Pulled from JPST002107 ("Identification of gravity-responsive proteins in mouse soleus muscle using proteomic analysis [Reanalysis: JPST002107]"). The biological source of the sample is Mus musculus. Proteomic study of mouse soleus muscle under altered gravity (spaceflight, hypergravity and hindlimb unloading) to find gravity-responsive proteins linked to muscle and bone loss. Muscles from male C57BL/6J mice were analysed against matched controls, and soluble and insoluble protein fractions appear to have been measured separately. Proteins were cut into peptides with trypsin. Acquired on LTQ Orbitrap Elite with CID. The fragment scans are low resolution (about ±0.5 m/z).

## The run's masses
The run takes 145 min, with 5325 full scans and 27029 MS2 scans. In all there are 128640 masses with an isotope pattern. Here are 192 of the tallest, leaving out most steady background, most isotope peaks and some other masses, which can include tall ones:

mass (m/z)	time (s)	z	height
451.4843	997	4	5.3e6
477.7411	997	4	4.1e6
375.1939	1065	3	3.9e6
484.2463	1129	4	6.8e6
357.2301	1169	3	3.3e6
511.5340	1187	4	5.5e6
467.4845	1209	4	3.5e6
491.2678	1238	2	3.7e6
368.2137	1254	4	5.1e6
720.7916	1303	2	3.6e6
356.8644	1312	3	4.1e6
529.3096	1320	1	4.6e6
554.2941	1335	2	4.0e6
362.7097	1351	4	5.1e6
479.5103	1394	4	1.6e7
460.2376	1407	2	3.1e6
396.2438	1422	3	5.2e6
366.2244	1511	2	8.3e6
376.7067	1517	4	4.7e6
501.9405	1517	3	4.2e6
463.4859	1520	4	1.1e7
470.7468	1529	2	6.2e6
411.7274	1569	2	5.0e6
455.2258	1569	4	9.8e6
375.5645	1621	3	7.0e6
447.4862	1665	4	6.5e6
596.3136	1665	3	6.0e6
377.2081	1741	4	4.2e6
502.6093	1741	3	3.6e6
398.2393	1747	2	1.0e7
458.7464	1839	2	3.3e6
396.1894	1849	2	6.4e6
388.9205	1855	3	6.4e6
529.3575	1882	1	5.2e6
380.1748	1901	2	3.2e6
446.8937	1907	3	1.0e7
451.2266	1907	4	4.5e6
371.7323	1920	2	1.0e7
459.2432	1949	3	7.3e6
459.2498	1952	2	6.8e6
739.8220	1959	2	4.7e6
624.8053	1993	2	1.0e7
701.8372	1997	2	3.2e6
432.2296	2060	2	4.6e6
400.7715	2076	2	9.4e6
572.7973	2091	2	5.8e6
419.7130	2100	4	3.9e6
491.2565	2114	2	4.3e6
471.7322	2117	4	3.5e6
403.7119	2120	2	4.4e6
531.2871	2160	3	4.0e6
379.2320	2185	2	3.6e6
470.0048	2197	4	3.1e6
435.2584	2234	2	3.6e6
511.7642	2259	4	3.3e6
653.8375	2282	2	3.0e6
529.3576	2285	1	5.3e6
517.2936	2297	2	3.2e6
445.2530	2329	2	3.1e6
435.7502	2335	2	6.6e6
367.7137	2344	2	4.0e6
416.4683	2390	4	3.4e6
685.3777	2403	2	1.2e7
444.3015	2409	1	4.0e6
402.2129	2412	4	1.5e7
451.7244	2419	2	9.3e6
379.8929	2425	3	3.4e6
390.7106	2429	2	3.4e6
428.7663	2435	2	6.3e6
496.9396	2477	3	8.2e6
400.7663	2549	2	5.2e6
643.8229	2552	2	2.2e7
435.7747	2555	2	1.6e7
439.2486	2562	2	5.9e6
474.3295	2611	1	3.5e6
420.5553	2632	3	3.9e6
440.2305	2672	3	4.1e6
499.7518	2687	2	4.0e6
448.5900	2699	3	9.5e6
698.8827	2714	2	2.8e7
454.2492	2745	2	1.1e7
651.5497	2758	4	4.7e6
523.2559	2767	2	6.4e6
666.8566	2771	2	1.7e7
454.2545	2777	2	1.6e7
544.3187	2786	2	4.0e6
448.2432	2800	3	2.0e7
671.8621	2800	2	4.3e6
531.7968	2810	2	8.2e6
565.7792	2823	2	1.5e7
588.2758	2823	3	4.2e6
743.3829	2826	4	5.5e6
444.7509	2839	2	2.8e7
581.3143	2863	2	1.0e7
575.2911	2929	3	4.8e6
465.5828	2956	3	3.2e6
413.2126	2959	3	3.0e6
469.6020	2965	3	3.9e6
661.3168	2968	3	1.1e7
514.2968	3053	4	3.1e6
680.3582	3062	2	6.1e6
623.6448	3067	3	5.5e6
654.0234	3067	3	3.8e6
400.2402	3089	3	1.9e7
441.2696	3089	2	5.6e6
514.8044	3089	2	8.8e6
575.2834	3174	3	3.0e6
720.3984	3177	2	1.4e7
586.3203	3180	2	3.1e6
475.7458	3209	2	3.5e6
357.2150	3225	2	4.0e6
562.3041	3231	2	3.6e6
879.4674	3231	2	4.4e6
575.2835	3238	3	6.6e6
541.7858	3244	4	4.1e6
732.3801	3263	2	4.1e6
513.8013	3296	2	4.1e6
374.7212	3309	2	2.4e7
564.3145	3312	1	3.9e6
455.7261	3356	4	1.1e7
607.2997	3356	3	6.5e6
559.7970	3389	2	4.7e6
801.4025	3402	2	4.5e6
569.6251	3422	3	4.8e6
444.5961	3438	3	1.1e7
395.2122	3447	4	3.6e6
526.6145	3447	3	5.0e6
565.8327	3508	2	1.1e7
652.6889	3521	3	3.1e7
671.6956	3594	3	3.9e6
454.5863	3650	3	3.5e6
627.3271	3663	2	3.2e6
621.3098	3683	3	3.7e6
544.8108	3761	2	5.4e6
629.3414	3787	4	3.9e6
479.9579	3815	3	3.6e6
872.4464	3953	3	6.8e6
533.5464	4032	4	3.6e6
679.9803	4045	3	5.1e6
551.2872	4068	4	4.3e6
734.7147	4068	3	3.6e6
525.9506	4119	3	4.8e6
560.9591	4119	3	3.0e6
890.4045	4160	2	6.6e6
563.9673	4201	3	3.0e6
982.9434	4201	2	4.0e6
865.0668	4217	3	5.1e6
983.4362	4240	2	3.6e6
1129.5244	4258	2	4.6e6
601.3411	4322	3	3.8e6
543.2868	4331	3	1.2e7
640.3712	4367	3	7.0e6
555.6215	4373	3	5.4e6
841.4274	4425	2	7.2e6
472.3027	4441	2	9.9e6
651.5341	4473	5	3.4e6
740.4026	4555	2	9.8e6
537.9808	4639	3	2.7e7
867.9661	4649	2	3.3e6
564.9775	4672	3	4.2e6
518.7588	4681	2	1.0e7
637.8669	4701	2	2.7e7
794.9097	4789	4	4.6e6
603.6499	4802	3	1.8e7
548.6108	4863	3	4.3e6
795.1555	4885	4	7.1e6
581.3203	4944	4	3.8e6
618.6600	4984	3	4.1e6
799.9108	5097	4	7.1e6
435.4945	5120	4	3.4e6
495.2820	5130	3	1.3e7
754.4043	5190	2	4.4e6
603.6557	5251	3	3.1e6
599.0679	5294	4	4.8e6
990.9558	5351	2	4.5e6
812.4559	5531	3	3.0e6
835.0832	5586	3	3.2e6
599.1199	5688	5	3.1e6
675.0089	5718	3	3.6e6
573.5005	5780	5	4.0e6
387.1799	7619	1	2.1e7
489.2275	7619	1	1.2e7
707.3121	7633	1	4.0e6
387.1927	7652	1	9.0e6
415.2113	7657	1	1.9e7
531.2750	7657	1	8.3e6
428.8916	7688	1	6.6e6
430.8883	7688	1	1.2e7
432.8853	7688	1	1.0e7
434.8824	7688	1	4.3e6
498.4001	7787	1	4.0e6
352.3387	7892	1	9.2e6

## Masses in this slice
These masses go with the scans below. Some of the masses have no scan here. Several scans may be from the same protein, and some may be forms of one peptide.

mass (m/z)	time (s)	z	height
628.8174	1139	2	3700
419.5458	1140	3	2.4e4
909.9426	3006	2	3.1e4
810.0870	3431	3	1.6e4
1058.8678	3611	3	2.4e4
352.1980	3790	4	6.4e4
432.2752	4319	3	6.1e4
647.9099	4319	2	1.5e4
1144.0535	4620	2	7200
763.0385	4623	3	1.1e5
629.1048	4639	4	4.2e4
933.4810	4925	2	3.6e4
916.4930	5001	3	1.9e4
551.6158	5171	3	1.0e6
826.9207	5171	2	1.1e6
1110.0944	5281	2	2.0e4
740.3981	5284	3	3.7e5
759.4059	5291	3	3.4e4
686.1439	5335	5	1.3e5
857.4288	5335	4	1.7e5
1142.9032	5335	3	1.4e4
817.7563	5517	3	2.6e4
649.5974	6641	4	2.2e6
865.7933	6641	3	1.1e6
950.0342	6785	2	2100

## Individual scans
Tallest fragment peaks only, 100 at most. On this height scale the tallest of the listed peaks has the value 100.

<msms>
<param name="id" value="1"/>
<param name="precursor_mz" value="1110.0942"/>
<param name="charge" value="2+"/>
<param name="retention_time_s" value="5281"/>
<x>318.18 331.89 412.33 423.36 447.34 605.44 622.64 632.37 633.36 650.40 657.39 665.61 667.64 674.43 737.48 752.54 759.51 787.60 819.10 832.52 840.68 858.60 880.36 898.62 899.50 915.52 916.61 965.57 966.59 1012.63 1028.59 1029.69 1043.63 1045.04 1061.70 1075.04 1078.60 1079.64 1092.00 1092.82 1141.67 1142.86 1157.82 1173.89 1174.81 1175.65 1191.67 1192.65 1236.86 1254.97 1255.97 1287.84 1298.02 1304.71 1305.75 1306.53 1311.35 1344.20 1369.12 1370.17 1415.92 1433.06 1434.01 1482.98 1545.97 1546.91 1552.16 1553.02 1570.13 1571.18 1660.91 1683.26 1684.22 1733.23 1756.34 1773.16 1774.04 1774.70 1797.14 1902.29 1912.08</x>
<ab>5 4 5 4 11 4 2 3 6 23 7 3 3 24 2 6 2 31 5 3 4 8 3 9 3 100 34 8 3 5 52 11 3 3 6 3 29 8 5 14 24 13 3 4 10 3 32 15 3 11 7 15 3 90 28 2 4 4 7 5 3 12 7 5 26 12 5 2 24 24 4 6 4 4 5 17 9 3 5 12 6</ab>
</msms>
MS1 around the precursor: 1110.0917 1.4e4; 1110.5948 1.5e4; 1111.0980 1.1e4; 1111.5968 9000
Peak labels: y3 (318.18) | y4 (447.34) | y6 (674.43) | y7 (787.60) | y8 (858.60) | y9 (915.52) | y10 (1028.59) | y11 (1141.67) | y12 (1254.97) | y14 (1482.98) | y15 (1570.13) | y17 (1797.14) | y18 (1912.08) | b4 (423.36) | b6 (650.40) | b7 (737.48) | b9 (965.57) | b10 (1078.60) | b11 (1191.67) | b12 (1304.71) | b14 (1433.06) | b15 (1545.97) | b17 (1773.16) | b18 (1902.29) | y6-17 (657.39) | y8-18 (840.68) | y9-17 (898.62) | y12-18 (1236.86) | b6-18 (632.37) | b6-17 (633.36) | b10-17 (1061.70) | b11-18 (1173.89) | b11-17 (1174.81) | b12-17 (1287.84) | b14-17 (1415.92) | y9-17 iso1 (899.50) | y9 iso1 (916.61) | b9 iso1 (966.59) | y10 iso1 (1029.69) | b10 iso1 (1079.64) | y11 iso1 (1142.86) | b11-17 iso1 (1175.65) | b11 iso1 (1192.65) | y12 iso1 (1255.97) | b12 iso1 (1305.75) | b14 iso1 (1434.01) | b15 iso1 (1546.91) | y15 iso1 (1571.18) | b17 iso1 (1774.04)
Peptide: GHLDNISNNLLIGAINIENGK
Confidence in the match: 0.99
Other contenders: n/a
Protein: Aconitate hydratase, mitochondrial (Aco2, Q99KI0)

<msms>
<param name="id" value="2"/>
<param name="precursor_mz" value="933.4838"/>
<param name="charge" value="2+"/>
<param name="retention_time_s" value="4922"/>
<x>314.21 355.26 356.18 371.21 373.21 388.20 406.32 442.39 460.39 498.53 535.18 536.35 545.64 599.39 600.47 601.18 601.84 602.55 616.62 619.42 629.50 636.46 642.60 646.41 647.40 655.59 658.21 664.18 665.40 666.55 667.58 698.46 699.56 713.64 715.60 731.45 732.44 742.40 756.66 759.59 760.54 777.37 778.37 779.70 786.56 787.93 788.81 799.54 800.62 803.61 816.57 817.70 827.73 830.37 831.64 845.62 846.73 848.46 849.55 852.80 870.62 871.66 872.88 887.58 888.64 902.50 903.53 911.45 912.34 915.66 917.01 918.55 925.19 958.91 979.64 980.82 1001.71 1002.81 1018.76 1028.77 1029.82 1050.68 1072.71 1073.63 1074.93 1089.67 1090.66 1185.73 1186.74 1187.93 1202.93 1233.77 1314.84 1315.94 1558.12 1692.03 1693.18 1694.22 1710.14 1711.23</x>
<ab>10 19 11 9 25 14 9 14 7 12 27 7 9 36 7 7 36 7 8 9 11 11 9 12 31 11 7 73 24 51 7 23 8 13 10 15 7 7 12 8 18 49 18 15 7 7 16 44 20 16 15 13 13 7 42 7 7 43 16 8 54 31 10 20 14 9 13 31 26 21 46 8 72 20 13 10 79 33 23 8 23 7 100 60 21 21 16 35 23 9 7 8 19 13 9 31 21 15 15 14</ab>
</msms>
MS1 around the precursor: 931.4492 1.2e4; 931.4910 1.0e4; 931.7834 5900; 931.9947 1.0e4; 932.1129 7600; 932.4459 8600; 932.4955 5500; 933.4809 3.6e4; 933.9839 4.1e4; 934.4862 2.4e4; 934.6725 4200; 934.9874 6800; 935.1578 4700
Peak labels: y5 (616.62) | y6 (715.60) | y7 (816.57) | y8 (887.58) | y9 (1018.76) | y10 (1089.67) | y10^2 (545.64) | y11 (1202.93) | y11^2 (601.84) | y12^2 (666.55) | y14^2 (787.93) | y15^2 (831.64) | b3 (406.32) | b4 (535.18) | b5 (664.18) | b6 (777.37) | b7 (848.46) | b8 (979.64) | b9 (1050.68) | b15 (1692.03) | y2-17 (314.21) | y6-17 (698.46) | y12-17 (1314.84) | b3-18 (388.20) | b5-18 (646.41) | b5-17 (647.40) | b6-17 (760.54) | b7-18 (830.37) | b4 iso1 (536.35) | y6-17 iso1 (699.56) | b6 iso1 (778.37) | b7 iso1 (849.55) | y8 iso1 (888.64) | b8 iso1 (980.82) | y10 iso1 (1090.66) | y12-17 iso1 (1315.94) | b15 iso1 (1693.18)
Peptide: [+57.0215]-FSNEEIAMATVTALRR
Confidence in the match: 0.75
Other contenders: n/a
Protein: Fructose-bisphosphate aldolase A (Aldoa, P05064), if the peptide is right

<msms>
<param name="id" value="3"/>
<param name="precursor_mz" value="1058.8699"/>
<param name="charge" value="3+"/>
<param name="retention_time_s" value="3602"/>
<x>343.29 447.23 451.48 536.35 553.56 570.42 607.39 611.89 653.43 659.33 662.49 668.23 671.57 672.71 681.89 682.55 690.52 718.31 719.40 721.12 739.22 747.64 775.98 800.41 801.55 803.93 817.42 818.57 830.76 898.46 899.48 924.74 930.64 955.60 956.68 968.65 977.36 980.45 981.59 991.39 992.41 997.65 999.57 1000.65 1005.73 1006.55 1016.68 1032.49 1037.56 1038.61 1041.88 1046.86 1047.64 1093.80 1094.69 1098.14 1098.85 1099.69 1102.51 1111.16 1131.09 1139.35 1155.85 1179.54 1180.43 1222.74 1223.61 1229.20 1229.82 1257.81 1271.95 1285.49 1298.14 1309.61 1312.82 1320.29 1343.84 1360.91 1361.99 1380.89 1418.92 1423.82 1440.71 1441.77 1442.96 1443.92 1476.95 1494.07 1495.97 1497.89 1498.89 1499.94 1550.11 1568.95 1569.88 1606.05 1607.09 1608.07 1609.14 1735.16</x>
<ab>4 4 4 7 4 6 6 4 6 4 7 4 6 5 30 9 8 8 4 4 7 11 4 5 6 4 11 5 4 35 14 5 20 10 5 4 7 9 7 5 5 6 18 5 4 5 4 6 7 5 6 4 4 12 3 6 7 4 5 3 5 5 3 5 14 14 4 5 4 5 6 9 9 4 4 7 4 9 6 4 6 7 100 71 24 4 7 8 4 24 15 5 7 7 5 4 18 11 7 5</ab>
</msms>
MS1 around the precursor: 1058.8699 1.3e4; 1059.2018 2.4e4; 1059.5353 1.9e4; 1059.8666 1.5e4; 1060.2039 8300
Peak labels: y4 (536.35) | y5 (607.39) | y7 (801.55) | y8 (898.46) | y9 (999.57) | y13 (1440.71) | y14 (1568.95) | y20^2 (1098.14) | y22^2 (1229.20) | y23^2 (1298.14) | b6 (718.31) | b7 (817.42) | b8 (980.45) | b9 (1093.80) | b10 (1222.74) | b12 (1380.89) | b13^2 (747.64) | b14 (1607.09) | b14^2 (803.93) | b15 (1735.16) | b20^2 (1139.35) | b24^2 (1320.29) | b12-18^2 (681.89) | b6 iso1 (719.40) | b7 iso1 (818.57) | y8 iso1 (899.48) | y9 iso1 (1000.65) | b9 iso1 (1094.69) | b10 iso1 (1223.61) | y13 iso1 (1441.77) | y14 iso1 (1569.88) | b14 iso1 (1608.07)
Peptide: [+57.0215]-ALSDHHVYLEGTLLKPNMVTPGHAC[+57.0215]TQK
Confidence in the match: 0.30
Other contenders: ALSDH[+57.0215]HVYLEGTLLKPNMVTPGHAC[+57.0215]TQK (0.20); ALSDHH[+57.0215]VYLEGTLLKPNMVTPGHAC[+57.0215]TQK (0.15); ALSD[+57.0215]HHVYLEGTLLKPNMVTPGHAC[+57.0215]TQK (0.05)
These differ only in where the modification sits.
Protein: Fructose-bisphosphate aldolase A (Aldoa, P05064), if the peptide is right

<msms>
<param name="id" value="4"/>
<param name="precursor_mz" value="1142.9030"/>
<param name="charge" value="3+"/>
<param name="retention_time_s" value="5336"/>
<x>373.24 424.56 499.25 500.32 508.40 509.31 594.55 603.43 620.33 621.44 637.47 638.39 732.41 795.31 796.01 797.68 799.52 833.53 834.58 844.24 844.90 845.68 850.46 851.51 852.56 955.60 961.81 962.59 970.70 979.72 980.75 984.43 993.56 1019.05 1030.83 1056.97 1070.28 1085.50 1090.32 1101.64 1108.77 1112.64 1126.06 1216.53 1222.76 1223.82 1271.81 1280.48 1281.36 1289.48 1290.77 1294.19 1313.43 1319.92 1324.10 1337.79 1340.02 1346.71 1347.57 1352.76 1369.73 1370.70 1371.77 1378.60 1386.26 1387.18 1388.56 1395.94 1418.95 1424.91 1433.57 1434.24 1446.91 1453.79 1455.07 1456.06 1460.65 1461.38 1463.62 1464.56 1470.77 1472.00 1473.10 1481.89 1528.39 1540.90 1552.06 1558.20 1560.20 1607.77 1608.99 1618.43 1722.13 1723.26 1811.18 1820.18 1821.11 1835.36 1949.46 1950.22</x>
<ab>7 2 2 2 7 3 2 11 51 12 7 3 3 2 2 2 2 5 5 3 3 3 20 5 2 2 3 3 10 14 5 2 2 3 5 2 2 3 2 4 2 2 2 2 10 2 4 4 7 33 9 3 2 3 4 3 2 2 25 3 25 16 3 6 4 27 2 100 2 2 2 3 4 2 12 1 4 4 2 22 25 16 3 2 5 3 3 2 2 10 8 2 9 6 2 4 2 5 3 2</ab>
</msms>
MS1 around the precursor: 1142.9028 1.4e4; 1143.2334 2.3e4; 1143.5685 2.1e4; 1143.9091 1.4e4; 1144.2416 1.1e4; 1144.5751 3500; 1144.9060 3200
Peak labels: y3 (508.40) | y4 (637.47) | y7 (979.72) | y9 (1222.76) | y10 (1369.73) | y11 (1470.77) | y12 (1607.77) | y13 (1722.13) | y21^2 (1289.48) | y22^2 (1346.71) | b3 (373.24) | b7 (850.46) | b16 (1820.18) | b24^2 (1395.94) | y5-18 (732.41) | y7-17 (962.59) | y10-17 (1352.76) | y24-18^2 (1455.07) | b7-17 (833.53) | b5-18 or y4-17 (620.33) | y3 iso1 (509.31) | b7 iso1 (851.51) | y7 iso1 (980.75) | y9 iso1 (1223.82) | y10 iso1 (1370.70) | y13 iso1 (1723.26) | b16 iso1 (1821.11)
Peptide: C[+57.0215]VIKHPN[+0.9840]GTQETILLNHTFNETQIEWFR
Confidence in the match: 0.90
Other contenders: n/a
Protein: Aconitate hydratase, mitochondrial (Aco2, Q99KI0)

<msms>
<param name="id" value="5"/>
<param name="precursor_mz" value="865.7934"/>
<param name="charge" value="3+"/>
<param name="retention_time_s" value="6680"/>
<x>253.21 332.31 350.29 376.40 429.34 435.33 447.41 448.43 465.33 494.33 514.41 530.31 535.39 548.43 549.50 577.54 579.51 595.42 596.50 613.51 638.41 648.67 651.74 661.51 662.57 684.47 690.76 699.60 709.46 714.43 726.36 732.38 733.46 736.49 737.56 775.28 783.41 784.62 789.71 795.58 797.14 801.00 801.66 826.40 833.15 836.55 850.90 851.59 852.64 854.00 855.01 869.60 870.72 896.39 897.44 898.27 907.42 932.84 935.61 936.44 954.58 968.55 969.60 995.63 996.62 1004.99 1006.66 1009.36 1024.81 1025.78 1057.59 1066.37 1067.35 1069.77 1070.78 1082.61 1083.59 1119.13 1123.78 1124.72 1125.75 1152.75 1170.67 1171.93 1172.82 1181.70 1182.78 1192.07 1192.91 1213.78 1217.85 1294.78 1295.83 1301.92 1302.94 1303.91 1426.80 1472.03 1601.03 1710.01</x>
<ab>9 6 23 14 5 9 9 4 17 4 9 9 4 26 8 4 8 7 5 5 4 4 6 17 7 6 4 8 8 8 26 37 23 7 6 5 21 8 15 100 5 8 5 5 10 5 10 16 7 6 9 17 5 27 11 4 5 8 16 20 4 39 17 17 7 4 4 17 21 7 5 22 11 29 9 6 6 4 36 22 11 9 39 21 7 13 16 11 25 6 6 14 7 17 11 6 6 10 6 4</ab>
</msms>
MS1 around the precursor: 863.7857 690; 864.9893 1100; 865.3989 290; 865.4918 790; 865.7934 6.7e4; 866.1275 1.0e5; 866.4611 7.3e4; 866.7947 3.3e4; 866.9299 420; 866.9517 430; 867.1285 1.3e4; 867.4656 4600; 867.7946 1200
Peak labels: y3 (376.40) | y4 (447.41) | y5 (548.43) | y6 (661.51) | y7 (732.38) | y8 (869.60) | y9 (968.55) | y10 (1069.77) | y10^2 (535.39) | y11 (1170.67) | y12 (1301.92) | y12^2 (651.74) | y14 (1472.03) | y14^2 (736.49) | y15 (1601.03) | y15^2 (801.00) | y16^2 (850.90) | y17^2 (907.42) | y18^2 (935.61) | y19^2 (1009.36) | y21^2 (1123.78) | y22^2 (1192.07) | y23^3 (833.15) | b3 (350.29) | b4 (465.33) | b5 (579.51) | b6 (726.36) | b7 (783.41) | b8 (896.39) | b9 (995.63) | b11 (1181.70) | b12 (1294.78) | b17^2 (932.84) | b19^2 (1024.81) | y4-18 (429.34) | y5-18 (530.31) | y7-18 (714.43) | y8-18 (851.59) | b3-18 (332.31) | b6-17 (709.46) | b16-18^2 (855.01) | y20^2 or b20-18^2 (1066.37) | y5 iso1 (549.50) | y6 iso1 (662.57) | y8-18 iso1 (852.64) | y8 iso1 (870.72) | b8 iso1 (897.44) | y9 iso1 (969.60) | b9 iso1 (996.62) | y10 iso1 (1070.78) | b12 iso1 (1295.83) | y12 iso1 (1302.94)
Peptide: VIHDNFGIVEGLMTTVHAITATQK
Confidence in the match: 0.99
Other contenders: n/a
Protein: Glyceraldehyde-3-phosphate dehydrogenase (Gapdh, P16858)

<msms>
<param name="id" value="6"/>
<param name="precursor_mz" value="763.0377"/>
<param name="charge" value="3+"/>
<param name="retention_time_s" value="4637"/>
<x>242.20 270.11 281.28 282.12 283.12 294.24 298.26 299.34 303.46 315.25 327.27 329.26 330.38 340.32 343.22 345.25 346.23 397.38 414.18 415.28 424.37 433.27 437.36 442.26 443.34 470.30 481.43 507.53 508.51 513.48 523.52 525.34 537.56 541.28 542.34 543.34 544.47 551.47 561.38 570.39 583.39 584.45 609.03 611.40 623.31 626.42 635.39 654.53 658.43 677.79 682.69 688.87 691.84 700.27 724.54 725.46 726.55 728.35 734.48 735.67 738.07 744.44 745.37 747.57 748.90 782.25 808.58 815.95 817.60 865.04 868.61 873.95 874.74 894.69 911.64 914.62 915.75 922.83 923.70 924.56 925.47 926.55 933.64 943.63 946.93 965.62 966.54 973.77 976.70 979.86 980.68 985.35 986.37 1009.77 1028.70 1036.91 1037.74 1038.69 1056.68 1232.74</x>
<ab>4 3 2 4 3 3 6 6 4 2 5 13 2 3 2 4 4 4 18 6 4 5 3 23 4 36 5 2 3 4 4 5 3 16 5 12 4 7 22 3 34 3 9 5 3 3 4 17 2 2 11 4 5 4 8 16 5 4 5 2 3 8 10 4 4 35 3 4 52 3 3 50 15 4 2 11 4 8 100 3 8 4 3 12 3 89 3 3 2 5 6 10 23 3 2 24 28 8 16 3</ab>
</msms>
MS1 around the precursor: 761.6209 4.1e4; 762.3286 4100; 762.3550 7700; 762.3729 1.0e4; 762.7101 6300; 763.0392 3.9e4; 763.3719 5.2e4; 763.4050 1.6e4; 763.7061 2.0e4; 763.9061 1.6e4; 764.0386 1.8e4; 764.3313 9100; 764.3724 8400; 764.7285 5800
Peak labels: y10^2 (609.03) | y11^2 (688.87) | y13^2 (782.25) | y14^2 (817.60) | y15^2 (873.95) | y15^3 (583.39) | y16^2 (923.70) | y19^2 (1036.91) | b4 (329.26) | b5 (442.26) | b6 (541.28) | b7 (654.53) | b8 (725.46) | b10 (911.64) | y16-18^2 (914.62) | a5 (414.18) | b5 iso1 (443.34) | b6 iso1 (542.34) | b8 iso1 (726.55)
Peptide: DVGGIVLAN[+0.9840]AC[+57.0215]GPC[+57.0215]IGQWDRK
Confidence in the match: 0.95
Other contenders: n/a
Protein: Aconitate hydratase, mitochondrial (Aco2, Q99KI0)

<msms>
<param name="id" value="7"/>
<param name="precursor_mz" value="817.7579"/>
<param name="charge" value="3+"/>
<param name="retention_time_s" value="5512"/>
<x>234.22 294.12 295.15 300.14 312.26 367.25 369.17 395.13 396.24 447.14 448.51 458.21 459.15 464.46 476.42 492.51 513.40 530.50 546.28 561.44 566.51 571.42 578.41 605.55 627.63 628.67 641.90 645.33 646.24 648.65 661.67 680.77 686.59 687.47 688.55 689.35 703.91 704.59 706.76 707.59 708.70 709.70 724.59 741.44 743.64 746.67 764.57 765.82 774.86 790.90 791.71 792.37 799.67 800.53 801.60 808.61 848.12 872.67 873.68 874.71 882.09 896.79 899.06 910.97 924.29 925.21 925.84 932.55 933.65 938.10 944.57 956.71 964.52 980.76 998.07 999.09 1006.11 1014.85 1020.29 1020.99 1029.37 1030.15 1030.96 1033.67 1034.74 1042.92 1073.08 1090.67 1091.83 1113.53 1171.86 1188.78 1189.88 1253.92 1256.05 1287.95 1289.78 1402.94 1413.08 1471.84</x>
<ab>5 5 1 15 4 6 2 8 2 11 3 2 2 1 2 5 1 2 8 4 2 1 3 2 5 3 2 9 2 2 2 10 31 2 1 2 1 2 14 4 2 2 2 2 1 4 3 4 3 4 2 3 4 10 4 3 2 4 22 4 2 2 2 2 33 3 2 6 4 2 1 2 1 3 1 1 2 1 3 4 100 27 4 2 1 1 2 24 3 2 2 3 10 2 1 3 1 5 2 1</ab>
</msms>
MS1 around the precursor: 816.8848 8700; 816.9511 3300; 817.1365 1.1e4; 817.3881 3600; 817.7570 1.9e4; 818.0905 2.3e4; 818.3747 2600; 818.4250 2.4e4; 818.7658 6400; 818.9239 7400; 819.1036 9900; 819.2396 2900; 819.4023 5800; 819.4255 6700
Peak labels: y4 (458.21) | y9 (1113.53) | y13^2 (764.57) | y15^2 (873.68) | y16^2 (924.29) | y17^2 (980.76) | y18^2 (1029.37) | y18^3 (686.59) | b4 (395.13) | b5 (492.51) | b6 (605.55) | b15^2 (808.61) | b16^2 (872.67) | y5-17 (578.41) | y8-18 (932.55) | y18-18^3 or y18-17^3 (680.77) | y12^2 or b7 (706.76) | b4 iso1 (396.24)
Peptide: [-17.0265]-QGLLPLTFADPSDYNKIHPVDK
Confidence in the match: 0.90
Other contenders: n/a
Protein: Aconitate hydratase, mitochondrial (Aco2, Q99KI0)

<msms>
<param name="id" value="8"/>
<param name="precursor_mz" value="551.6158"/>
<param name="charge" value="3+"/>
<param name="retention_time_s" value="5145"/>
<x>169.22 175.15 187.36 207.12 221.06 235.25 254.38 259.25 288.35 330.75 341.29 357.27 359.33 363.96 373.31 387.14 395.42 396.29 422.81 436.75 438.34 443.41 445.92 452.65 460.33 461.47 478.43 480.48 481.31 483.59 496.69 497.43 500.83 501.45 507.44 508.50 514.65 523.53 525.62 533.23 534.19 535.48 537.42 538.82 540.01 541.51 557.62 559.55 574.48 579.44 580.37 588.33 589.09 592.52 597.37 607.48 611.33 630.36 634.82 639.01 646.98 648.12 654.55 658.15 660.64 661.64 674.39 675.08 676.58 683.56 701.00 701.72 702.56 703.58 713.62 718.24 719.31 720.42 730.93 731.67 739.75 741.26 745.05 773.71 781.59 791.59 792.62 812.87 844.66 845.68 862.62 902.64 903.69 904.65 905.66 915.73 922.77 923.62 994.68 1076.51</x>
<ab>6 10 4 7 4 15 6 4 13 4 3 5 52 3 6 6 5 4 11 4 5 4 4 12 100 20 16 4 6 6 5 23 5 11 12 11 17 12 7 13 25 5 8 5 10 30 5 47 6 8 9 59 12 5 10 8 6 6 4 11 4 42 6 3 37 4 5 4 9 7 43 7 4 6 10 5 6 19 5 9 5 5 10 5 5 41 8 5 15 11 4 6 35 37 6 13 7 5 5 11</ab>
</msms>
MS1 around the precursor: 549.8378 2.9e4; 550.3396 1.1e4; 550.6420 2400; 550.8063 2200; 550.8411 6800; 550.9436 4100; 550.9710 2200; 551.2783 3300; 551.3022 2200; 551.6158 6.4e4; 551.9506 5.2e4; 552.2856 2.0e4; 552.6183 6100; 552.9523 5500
Peak labels: y1 (175.15) | y2 (288.35) | y3 (359.33) | y4 (460.33) | y5 (559.55) | y6 (660.64) | y7 (731.67) | y8 (862.62) | b2 (235.25) | b4 (478.43) | b5 (607.48) | b6 (720.42) | b7 (791.59) | b9^2 (497.43) | b11^2 (597.37) | b12^2 (648.12) | y5-18 (541.51) | b10-18 (1076.51) | b12-18^2 (639.01) | y11^2 or b11-18^2 (588.33) | y4 iso1 (461.47) | y6 iso1 (661.64) | b7 iso1 (792.62)
Peptide: FSNEEIAMATVTALR
Confidence in the match: 0.99
Other contenders: n/a
Protein: Fructose-bisphosphate aldolase A (Aldoa, P05064)

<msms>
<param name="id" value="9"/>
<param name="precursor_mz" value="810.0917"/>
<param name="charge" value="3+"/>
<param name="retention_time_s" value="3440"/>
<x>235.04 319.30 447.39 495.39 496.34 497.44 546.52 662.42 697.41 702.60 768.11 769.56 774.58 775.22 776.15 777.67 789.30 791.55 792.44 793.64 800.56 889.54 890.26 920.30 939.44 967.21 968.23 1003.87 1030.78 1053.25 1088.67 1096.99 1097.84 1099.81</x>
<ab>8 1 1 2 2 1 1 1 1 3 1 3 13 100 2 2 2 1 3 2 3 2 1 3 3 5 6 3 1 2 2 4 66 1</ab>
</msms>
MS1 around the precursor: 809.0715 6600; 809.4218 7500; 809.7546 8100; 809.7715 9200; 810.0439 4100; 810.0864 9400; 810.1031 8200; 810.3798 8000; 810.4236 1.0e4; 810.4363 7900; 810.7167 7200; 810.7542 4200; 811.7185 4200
Peak labels: nothing assigned
Peptide: not identified

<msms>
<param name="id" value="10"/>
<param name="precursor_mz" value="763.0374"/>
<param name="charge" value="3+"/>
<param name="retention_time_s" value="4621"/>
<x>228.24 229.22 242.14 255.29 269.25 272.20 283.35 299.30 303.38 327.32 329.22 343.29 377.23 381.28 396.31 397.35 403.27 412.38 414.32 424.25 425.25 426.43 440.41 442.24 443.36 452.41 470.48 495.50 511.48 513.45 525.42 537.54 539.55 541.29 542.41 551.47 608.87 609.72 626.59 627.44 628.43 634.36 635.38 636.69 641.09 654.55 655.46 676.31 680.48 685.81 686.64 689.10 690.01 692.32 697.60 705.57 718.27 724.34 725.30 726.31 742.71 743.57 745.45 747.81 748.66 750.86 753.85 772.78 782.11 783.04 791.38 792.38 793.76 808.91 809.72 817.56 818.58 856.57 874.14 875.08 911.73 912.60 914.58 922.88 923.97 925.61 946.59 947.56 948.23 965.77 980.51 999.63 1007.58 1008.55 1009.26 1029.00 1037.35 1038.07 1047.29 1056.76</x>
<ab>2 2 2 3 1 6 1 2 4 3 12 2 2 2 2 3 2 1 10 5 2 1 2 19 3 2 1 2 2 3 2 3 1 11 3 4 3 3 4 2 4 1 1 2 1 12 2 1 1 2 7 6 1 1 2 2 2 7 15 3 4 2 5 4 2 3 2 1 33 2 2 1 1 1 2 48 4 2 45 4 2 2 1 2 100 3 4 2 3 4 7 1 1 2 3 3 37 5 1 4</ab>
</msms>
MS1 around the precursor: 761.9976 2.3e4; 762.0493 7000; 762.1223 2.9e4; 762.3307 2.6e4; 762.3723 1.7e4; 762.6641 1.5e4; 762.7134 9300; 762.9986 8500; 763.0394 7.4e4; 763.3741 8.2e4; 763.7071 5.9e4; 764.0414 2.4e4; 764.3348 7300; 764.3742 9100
Same precursor as scan 6 and at about the same time. Recurring here: scan 6's b5, b6, b7, y10^2, y13^2, y14^2, y15^2 and y19^2.
Peak labels: y10^2 (608.87) | y12^2 (724.34) | y13^2 (782.11) | y14^2 (817.56) | y15^2 (874.14) | y18^2 (1008.55) | y19^2 (1037.35) | b3 (272.20) | b4 (329.22) | b5 (442.24) | b6 (541.29) | b7 (654.55) | b5-18 (424.25) | a5 (414.32) | b5-18 iso1 (425.25) | b5 iso1 (443.36) | b6 iso1 (542.41) | b7 iso1 (655.46)
Peptide: DVGGIVLAN[+0.9840]AC[+57.0215]GPC[+57.0215]IGQWDRK
Confidence in the match: 0.95
Other contenders: n/a
Protein: Aconitate hydratase, mitochondrial (Aco2, Q99KI0)

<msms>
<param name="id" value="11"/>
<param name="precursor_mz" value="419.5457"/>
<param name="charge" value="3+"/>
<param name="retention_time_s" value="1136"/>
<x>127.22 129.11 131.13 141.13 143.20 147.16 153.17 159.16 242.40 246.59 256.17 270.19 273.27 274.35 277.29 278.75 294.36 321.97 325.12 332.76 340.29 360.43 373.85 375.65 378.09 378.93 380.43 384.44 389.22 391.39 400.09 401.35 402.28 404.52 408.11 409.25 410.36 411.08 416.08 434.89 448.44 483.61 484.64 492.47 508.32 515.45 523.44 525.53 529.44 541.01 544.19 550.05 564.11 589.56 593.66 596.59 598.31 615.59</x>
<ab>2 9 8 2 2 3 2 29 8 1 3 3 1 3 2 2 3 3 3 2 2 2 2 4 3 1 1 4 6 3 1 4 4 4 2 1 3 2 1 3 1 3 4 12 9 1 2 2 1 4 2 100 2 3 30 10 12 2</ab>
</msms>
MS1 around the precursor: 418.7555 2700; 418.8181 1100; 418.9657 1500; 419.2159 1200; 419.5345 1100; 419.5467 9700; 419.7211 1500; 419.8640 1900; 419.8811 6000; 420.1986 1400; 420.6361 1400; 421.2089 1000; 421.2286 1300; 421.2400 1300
Peak labels: y1 (147.16) | y4 (360.43) | y9^2 (434.89) | y10^2 (492.47) | y11^2 (550.05) | y12^2 (593.66) | b2 (159.16) | b4 (389.22) | y1-18 (129.11) | y7-17 (598.31) | b2-18 (141.13) | b3-18 (256.17) | a2 (131.13)
Peptide: ASN[+0.9840]DRPPGTGGVK
Confidence in the match: 0.98
Other contenders: n/a
Protein: Adenylosuccinate synthetase isozyme 1 (Adss1, P28650)

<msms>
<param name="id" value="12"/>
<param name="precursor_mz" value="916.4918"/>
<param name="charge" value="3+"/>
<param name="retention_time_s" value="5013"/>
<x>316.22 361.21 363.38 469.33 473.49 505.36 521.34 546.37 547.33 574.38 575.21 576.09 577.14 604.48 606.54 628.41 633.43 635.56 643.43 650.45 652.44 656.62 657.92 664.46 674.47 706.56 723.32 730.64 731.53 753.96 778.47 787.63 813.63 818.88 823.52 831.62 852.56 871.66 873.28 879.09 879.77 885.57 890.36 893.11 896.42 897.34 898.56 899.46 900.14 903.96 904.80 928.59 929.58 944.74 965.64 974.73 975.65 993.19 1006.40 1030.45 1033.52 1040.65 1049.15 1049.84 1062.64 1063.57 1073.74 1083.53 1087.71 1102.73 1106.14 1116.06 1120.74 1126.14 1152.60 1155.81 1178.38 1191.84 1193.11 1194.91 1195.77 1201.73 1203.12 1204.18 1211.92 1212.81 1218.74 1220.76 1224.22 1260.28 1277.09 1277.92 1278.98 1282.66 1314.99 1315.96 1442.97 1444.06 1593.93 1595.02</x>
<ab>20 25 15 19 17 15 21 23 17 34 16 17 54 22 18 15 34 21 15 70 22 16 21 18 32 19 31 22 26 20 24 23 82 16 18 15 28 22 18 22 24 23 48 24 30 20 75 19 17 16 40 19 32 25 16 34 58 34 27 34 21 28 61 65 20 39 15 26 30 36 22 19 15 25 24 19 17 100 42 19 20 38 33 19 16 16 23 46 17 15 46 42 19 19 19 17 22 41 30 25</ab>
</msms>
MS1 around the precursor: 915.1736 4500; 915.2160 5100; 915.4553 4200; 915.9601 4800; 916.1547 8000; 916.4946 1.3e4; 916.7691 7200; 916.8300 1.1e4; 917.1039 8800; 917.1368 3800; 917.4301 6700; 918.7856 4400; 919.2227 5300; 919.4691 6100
Peak labels: y3 (361.21) | y5 (546.37) | y6 (674.47) | y7 (731.53) | y9 (974.73) | y10 (1087.71) | y11 (1201.73) | y12 (1314.99) | y14 (1442.97) | y15^2 (778.47) | y20^2 (1049.15) | y24^2 (1277.09) | b6 (650.45) | b9 (965.64) | b11 (1191.84) | y6-18 (656.62) | y12 iso1 (1315.96)
Peptide: GHLDNISNNLLIGAINIENGKANSVR as its M+1 isotope
Confidence in the match: 0.40
Other contenders: GHLDNISN[+0.9840]NLLIGAINIENGKANSVR (0.25); GHLDNISNN[+0.9840]LLIGAINIENGKANSVR (0.10); GHLDNISNNLLIGAINIEN[+0.9840]GKANSVR (0.05)
Protein: Aconitate hydratase, mitochondrial (Aco2, Q99KI0), if the peptide is right

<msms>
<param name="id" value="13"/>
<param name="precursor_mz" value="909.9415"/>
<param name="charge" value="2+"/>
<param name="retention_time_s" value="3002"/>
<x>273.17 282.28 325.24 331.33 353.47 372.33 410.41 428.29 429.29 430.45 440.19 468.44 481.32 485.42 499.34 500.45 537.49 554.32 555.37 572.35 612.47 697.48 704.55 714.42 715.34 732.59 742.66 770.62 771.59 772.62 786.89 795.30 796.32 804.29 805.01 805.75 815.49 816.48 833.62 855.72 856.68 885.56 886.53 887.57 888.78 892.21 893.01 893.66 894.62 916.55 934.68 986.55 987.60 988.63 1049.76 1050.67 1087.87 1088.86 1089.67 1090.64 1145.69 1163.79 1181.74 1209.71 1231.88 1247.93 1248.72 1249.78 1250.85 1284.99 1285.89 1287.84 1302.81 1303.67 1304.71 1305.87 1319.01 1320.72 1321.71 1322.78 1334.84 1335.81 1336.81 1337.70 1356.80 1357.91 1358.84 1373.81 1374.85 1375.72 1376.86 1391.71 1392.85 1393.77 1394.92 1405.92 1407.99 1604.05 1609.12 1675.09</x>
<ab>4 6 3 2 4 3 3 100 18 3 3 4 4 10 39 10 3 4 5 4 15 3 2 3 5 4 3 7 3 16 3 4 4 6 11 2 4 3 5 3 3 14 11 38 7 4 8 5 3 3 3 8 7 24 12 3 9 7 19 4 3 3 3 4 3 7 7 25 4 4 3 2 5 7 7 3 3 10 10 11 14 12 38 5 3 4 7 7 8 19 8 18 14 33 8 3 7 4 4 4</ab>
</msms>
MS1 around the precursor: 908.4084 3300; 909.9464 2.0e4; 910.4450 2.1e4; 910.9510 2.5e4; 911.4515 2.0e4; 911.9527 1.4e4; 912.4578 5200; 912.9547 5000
Peak labels: y3 (331.33) | y4 (428.29) | y8 (885.56) | y9 (986.55) | y12 (1334.84) | b5 (485.42) | b6 (572.35) | b8 (833.62) | b13 (1391.71) | y4-18 (410.41) | y7-18 (770.62) | b3-18 (282.28) | b5-17 (468.44) | b6-18 (554.32) | b6-17 (555.37) | b7-18 (714.42) | b7-17 (715.34) | b8-18 (815.49) | b9-18 (916.55) | y4 iso1 (429.29) | y8 iso1 (886.53) | y12 iso1 (1335.81) | b13 iso1 (1392.85)
Peptide: IVSNASC[+57.0215]TTN[-17.0265]C[+57.0215]LSPLAK
Confidence in the match: 0.45
Other contenders: n/a
Protein: a variant or close relative of Glyceraldehyde-3-phosphate dehydrogenase (Gapdh, P16858), if the peptide is right

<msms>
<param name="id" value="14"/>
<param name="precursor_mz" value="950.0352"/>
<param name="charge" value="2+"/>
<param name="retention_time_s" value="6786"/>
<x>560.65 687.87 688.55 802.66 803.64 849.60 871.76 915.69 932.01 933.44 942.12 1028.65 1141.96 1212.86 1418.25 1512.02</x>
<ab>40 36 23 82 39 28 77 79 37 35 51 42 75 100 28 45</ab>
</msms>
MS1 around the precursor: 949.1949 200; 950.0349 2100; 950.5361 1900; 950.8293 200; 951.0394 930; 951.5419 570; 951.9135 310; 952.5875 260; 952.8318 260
Peak labels: y7 (871.76) | y10 (1141.96) | y11 (1212.86)
Peptide: M[+15.9949]ASPVAIAAQAGKLLRER as its M+1 isotope
Confidence in the match: 0.30
Other contenders: MASP[+15.9949]VAIAAQAGKLLRER as its M+1 isotope (0.10)
These differ only in where the modification sits.
Protein: Succinate--CoA ligase [GDP-forming] subunit beta, mitochondrial (Suclg2, Q9Z2I8), if the peptide is right

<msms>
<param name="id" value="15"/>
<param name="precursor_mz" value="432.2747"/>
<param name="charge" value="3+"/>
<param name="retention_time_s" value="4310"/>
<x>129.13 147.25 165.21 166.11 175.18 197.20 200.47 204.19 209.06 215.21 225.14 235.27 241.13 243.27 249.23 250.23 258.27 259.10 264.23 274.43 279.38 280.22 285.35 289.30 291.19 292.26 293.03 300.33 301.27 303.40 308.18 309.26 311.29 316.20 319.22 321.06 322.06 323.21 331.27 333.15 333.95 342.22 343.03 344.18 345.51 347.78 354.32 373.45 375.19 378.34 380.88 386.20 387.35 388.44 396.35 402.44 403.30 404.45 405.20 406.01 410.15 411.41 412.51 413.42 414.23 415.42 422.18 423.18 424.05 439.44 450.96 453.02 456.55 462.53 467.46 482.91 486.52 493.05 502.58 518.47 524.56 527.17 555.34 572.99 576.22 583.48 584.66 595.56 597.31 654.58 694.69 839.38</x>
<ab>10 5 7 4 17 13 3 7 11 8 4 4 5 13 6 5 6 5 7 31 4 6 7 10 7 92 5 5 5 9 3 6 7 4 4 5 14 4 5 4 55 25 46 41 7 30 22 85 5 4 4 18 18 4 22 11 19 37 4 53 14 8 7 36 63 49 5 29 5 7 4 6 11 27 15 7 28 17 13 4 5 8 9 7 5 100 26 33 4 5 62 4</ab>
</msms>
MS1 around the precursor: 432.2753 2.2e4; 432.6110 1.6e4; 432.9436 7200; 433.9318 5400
Peak labels: y1 (175.18) | y2 (274.43) | y3 (373.45) | y4 (486.52) | y5^2 (292.26) | y6^2 (342.22) | y7^2 (406.01) | y9^2 (527.17) | b2 (243.27) | b3-18 (354.32) | b4-18 (467.46) | b7-18^2 (396.35) | b9-18^2 (502.58) | a2 (215.21) | y5 or y10^2 (583.48)
Peptide: ELELKVPLVVR
Confidence in the match: 0.99
Other contenders: n/a
Protein: Succinate--CoA ligase [GDP-forming] subunit beta, mitochondrial (Suclg2, Q9Z2I8)

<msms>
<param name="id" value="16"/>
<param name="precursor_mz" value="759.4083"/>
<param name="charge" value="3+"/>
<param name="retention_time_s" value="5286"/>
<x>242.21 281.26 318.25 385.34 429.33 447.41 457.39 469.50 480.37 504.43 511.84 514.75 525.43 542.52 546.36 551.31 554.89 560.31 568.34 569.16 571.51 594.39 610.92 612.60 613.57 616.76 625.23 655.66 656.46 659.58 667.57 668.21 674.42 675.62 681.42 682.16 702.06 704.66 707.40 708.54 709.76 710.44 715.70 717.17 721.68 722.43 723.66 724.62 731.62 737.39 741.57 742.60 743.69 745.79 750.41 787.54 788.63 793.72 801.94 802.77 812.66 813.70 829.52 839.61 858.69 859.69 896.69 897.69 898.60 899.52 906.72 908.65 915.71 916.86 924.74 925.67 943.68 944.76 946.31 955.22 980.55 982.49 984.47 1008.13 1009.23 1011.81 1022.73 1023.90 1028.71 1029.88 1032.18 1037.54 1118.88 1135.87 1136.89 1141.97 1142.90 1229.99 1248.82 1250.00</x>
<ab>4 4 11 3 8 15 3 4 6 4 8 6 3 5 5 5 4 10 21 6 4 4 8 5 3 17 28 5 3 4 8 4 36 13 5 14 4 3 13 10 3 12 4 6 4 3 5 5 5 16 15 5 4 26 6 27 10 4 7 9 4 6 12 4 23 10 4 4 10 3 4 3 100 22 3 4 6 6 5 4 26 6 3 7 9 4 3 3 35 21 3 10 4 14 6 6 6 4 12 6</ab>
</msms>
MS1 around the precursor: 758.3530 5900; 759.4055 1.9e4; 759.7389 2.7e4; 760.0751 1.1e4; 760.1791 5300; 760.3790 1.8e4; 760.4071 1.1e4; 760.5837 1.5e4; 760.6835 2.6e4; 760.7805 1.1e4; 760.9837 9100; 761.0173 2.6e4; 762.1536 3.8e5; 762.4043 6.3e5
Peak labels: y3 (318.25) | y4 (447.41) | y5 (560.31) | y6 (674.42) | y7 (787.54) | y8 (858.69) | y10 (1028.71) | y11^2 (571.51) | b4 (480.37) | b5 (594.39) | b6 (707.40) | b8 (908.65) | b9 (1022.73) | b10 (1135.87) | b10^2 (568.34) | b11 (1248.82) | b11^2 (625.23) | b14^2 (745.79) | b19^2 (1037.54) | y9-17 (898.60) | y9 or b17^2 (915.71) | y6 iso1 (675.62) | y7 iso1 (788.63) | y8 iso1 (859.69) | y9-17 iso1 (899.52) | y10 iso1 (1029.88) | b10 iso1 (1136.89) | b11 iso1 (1250.00)
Peptide: [+57.0215]-GHLDNISNNLLIGAINIENGK
Confidence in the match: 0.35
Other contenders: GH[+57.0215]LDNISNNLLIGAINIENGK (0.25); GHLD[+57.0215]NISNNLLIGAINIENGK (0.10)
These differ only in where the modification sits.
Protein: Aconitate hydratase, mitochondrial (Aco2, Q99KI0), if the peptide is right

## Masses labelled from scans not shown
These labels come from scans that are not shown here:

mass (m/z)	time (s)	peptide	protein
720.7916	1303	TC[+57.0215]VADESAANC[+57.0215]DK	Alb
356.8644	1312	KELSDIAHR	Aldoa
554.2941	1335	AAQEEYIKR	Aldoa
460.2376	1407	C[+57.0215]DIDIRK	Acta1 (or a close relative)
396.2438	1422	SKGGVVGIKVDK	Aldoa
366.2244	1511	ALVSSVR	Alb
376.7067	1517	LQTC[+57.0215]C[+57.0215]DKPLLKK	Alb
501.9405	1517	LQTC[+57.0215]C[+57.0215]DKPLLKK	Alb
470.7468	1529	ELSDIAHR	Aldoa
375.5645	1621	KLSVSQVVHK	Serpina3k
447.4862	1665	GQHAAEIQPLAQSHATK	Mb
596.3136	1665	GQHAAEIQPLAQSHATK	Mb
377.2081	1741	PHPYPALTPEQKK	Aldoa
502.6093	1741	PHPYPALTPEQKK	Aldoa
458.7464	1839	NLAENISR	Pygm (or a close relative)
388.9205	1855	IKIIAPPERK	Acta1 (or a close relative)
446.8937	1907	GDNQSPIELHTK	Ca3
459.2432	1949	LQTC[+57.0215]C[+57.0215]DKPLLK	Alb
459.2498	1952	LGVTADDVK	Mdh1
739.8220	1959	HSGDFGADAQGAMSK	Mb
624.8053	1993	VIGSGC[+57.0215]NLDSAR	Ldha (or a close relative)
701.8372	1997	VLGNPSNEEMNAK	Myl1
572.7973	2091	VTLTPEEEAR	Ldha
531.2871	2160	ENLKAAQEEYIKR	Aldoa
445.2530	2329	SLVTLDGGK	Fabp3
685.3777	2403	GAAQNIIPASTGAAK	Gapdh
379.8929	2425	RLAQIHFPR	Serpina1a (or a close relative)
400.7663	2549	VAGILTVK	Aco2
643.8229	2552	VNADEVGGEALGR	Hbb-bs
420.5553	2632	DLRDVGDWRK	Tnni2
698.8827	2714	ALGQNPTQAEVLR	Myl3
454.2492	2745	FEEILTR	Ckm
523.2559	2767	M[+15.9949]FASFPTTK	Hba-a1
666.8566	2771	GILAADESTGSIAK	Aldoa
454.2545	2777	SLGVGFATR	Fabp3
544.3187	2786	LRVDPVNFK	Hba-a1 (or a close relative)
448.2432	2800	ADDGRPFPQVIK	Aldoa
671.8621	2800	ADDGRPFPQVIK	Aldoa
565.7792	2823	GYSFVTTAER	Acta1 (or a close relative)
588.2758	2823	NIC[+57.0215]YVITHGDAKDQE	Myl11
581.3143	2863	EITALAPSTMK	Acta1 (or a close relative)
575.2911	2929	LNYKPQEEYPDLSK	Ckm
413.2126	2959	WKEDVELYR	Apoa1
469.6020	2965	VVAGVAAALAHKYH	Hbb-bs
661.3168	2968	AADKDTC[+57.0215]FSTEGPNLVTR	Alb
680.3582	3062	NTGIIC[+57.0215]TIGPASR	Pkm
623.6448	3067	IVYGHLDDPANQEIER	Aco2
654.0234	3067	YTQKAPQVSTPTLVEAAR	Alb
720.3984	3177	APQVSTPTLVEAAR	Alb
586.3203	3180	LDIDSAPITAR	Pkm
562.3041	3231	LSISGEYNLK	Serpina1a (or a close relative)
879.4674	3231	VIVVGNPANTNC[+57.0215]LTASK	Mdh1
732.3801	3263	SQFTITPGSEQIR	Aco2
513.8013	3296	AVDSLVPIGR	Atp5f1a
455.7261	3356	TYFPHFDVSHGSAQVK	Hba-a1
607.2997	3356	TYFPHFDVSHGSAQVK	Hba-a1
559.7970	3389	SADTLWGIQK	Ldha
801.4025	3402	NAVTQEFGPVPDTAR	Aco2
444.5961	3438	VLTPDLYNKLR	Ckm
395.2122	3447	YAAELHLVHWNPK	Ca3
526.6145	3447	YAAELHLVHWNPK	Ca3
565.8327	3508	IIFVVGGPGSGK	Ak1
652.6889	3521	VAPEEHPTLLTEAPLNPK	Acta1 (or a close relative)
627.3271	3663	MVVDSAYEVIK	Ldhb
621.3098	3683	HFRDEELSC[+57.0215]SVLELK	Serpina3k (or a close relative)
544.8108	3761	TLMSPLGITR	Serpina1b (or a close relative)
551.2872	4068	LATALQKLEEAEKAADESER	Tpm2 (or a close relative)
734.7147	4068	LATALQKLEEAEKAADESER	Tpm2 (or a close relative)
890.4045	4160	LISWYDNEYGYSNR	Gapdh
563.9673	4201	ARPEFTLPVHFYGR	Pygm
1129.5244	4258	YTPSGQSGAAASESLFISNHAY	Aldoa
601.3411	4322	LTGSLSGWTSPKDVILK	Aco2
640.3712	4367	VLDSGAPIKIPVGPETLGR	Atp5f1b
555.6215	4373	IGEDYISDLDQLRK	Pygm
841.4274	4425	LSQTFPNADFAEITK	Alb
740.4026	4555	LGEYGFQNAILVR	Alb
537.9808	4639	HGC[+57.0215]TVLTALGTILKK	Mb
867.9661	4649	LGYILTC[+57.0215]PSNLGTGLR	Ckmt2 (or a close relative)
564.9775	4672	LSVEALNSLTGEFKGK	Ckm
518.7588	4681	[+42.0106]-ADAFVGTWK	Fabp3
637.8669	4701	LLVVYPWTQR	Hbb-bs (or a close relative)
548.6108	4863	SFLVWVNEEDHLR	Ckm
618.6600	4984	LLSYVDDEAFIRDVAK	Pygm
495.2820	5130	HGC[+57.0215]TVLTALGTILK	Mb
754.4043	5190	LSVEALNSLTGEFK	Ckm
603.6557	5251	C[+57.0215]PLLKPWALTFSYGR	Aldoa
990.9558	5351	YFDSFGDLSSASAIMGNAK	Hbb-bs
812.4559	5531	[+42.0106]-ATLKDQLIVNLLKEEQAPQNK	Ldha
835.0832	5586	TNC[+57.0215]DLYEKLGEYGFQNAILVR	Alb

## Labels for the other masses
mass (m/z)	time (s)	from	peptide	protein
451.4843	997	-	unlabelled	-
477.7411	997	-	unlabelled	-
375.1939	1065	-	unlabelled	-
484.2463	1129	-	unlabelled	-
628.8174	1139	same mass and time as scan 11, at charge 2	ASN[+0.9840]DRPPGTGGVK	Adss1
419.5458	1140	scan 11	ASN[+0.9840]DRPPGTGGVK	Adss1
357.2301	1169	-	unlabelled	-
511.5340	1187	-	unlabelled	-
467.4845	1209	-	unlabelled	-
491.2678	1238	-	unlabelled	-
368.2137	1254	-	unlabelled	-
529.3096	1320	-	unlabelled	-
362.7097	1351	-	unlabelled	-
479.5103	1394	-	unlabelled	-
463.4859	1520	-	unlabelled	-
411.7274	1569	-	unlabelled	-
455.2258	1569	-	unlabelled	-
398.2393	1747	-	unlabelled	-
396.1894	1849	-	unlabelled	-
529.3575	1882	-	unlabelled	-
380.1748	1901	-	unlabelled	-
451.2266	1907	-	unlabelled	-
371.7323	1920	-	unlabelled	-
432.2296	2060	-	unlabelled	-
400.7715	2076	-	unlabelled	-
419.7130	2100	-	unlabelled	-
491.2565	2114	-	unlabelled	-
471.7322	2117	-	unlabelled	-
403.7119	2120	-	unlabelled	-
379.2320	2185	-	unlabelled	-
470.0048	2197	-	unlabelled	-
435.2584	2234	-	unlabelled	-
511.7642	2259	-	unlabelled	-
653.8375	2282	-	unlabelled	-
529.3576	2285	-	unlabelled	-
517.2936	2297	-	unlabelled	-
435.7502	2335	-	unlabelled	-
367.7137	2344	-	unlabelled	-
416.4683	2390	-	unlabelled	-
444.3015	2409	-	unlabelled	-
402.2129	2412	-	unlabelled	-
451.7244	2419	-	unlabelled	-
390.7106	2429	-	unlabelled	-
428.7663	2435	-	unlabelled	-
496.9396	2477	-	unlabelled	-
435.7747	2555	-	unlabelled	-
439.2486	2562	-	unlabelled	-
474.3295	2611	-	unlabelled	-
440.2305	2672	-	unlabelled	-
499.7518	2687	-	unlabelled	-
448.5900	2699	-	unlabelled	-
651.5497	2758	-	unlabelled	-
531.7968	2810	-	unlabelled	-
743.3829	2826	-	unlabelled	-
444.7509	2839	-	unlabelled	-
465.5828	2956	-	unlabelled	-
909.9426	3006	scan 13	IVSNASC[+57.0215]TTN[-17.0265]C[+57.0215]LSPLAK (only a guess)	a variant or close relative of Gapdh, if the peptide is right
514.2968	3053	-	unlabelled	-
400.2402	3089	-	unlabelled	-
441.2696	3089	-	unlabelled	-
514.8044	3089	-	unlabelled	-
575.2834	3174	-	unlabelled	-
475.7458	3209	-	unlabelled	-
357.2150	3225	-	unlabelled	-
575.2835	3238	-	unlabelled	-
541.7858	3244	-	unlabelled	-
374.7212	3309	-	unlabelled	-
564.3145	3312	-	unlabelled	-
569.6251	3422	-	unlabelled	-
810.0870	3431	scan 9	unlabelled	-
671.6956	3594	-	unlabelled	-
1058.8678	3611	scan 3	[+57.0215]-ALSDHHVYLEGTLLKPNMVTPGHAC[+57.0215]TQK (only a guess)	Aldoa, if the peptide is right
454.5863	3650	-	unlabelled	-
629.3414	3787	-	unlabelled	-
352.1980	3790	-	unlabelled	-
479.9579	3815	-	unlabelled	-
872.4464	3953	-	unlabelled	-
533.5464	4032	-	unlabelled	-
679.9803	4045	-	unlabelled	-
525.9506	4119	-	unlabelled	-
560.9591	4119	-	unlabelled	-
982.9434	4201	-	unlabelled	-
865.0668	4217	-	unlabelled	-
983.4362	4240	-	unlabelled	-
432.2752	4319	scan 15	ELELKVPLVVR	Suclg2
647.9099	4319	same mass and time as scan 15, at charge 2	ELELKVPLVVR	Suclg2
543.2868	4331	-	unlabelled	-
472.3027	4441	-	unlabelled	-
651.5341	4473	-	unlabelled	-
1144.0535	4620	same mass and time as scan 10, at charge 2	DVGGIVLAN[+0.9840]AC[+57.0215]GPC[+57.0215]IGQWDRK	Aco2
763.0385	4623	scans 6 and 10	DVGGIVLAN[+0.9840]AC[+57.0215]GPC[+57.0215]IGQWDRK	Aco2
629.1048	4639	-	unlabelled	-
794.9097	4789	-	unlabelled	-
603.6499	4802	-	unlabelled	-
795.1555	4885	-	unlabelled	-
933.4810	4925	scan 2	[+57.0215]-FSNEEIAMATVTALRR (uncertain)	Aldoa, if the peptide is right
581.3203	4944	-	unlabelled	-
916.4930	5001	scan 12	GHLDNISNNLLIGAINIENGKANSVR as its M+1 isotope (only a guess)	Aco2, if the peptide is right
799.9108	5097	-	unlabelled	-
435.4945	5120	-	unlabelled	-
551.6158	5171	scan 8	FSNEEIAMATVTALR	Aldoa
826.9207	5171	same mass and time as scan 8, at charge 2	FSNEEIAMATVTALR	Aldoa
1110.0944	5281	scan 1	GHLDNISNNLLIGAINIENGK	Aco2
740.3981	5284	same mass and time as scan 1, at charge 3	GHLDNISNNLLIGAINIENGK	Aco2
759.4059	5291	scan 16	[+57.0215]-GHLDNISNNLLIGAINIENGK (only a guess)	Aco2, if the peptide is right
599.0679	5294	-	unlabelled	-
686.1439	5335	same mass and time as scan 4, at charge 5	C[+57.0215]VIKHPN[+0.9840]GTQETILLNHTFNETQIEWFR	Aco2
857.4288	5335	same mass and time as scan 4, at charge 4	C[+57.0215]VIKHPN[+0.9840]GTQETILLNHTFNETQIEWFR	Aco2
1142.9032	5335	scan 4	C[+57.0215]VIKHPN[+0.9840]GTQETILLNHTFNETQIEWFR	Aco2
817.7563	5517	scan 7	[-17.0265]-QGLLPLTFADPSDYNKIHPVDK	Aco2
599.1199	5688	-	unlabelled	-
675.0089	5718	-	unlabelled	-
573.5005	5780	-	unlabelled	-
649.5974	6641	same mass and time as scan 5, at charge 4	VIHDNFGIVEGLMTTVHAITATQK	Gapdh
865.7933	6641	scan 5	VIHDNFGIVEGLMTTVHAITATQK	Gapdh
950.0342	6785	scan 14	M[+15.9949]ASPVAIAAQAGKLLRER as its M+1 isotope (only a guess)	Suclg2, if the peptide is right
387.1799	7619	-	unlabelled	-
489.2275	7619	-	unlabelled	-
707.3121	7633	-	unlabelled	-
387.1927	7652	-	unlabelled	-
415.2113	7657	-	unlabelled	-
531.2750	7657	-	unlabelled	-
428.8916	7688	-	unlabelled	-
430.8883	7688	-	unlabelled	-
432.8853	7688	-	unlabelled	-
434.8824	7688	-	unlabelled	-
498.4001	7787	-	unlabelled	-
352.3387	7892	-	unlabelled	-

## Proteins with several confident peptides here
- Scans 1, 4, 6, 7 and 10: 4 peptides of Aconitate hydratase, mitochondrial (Aco2, Q99KI0). These scans cover residues 438-458, 608-628, 702-723 and 740-767 of its 780 residues. Scans 12 and 16 may belong here too.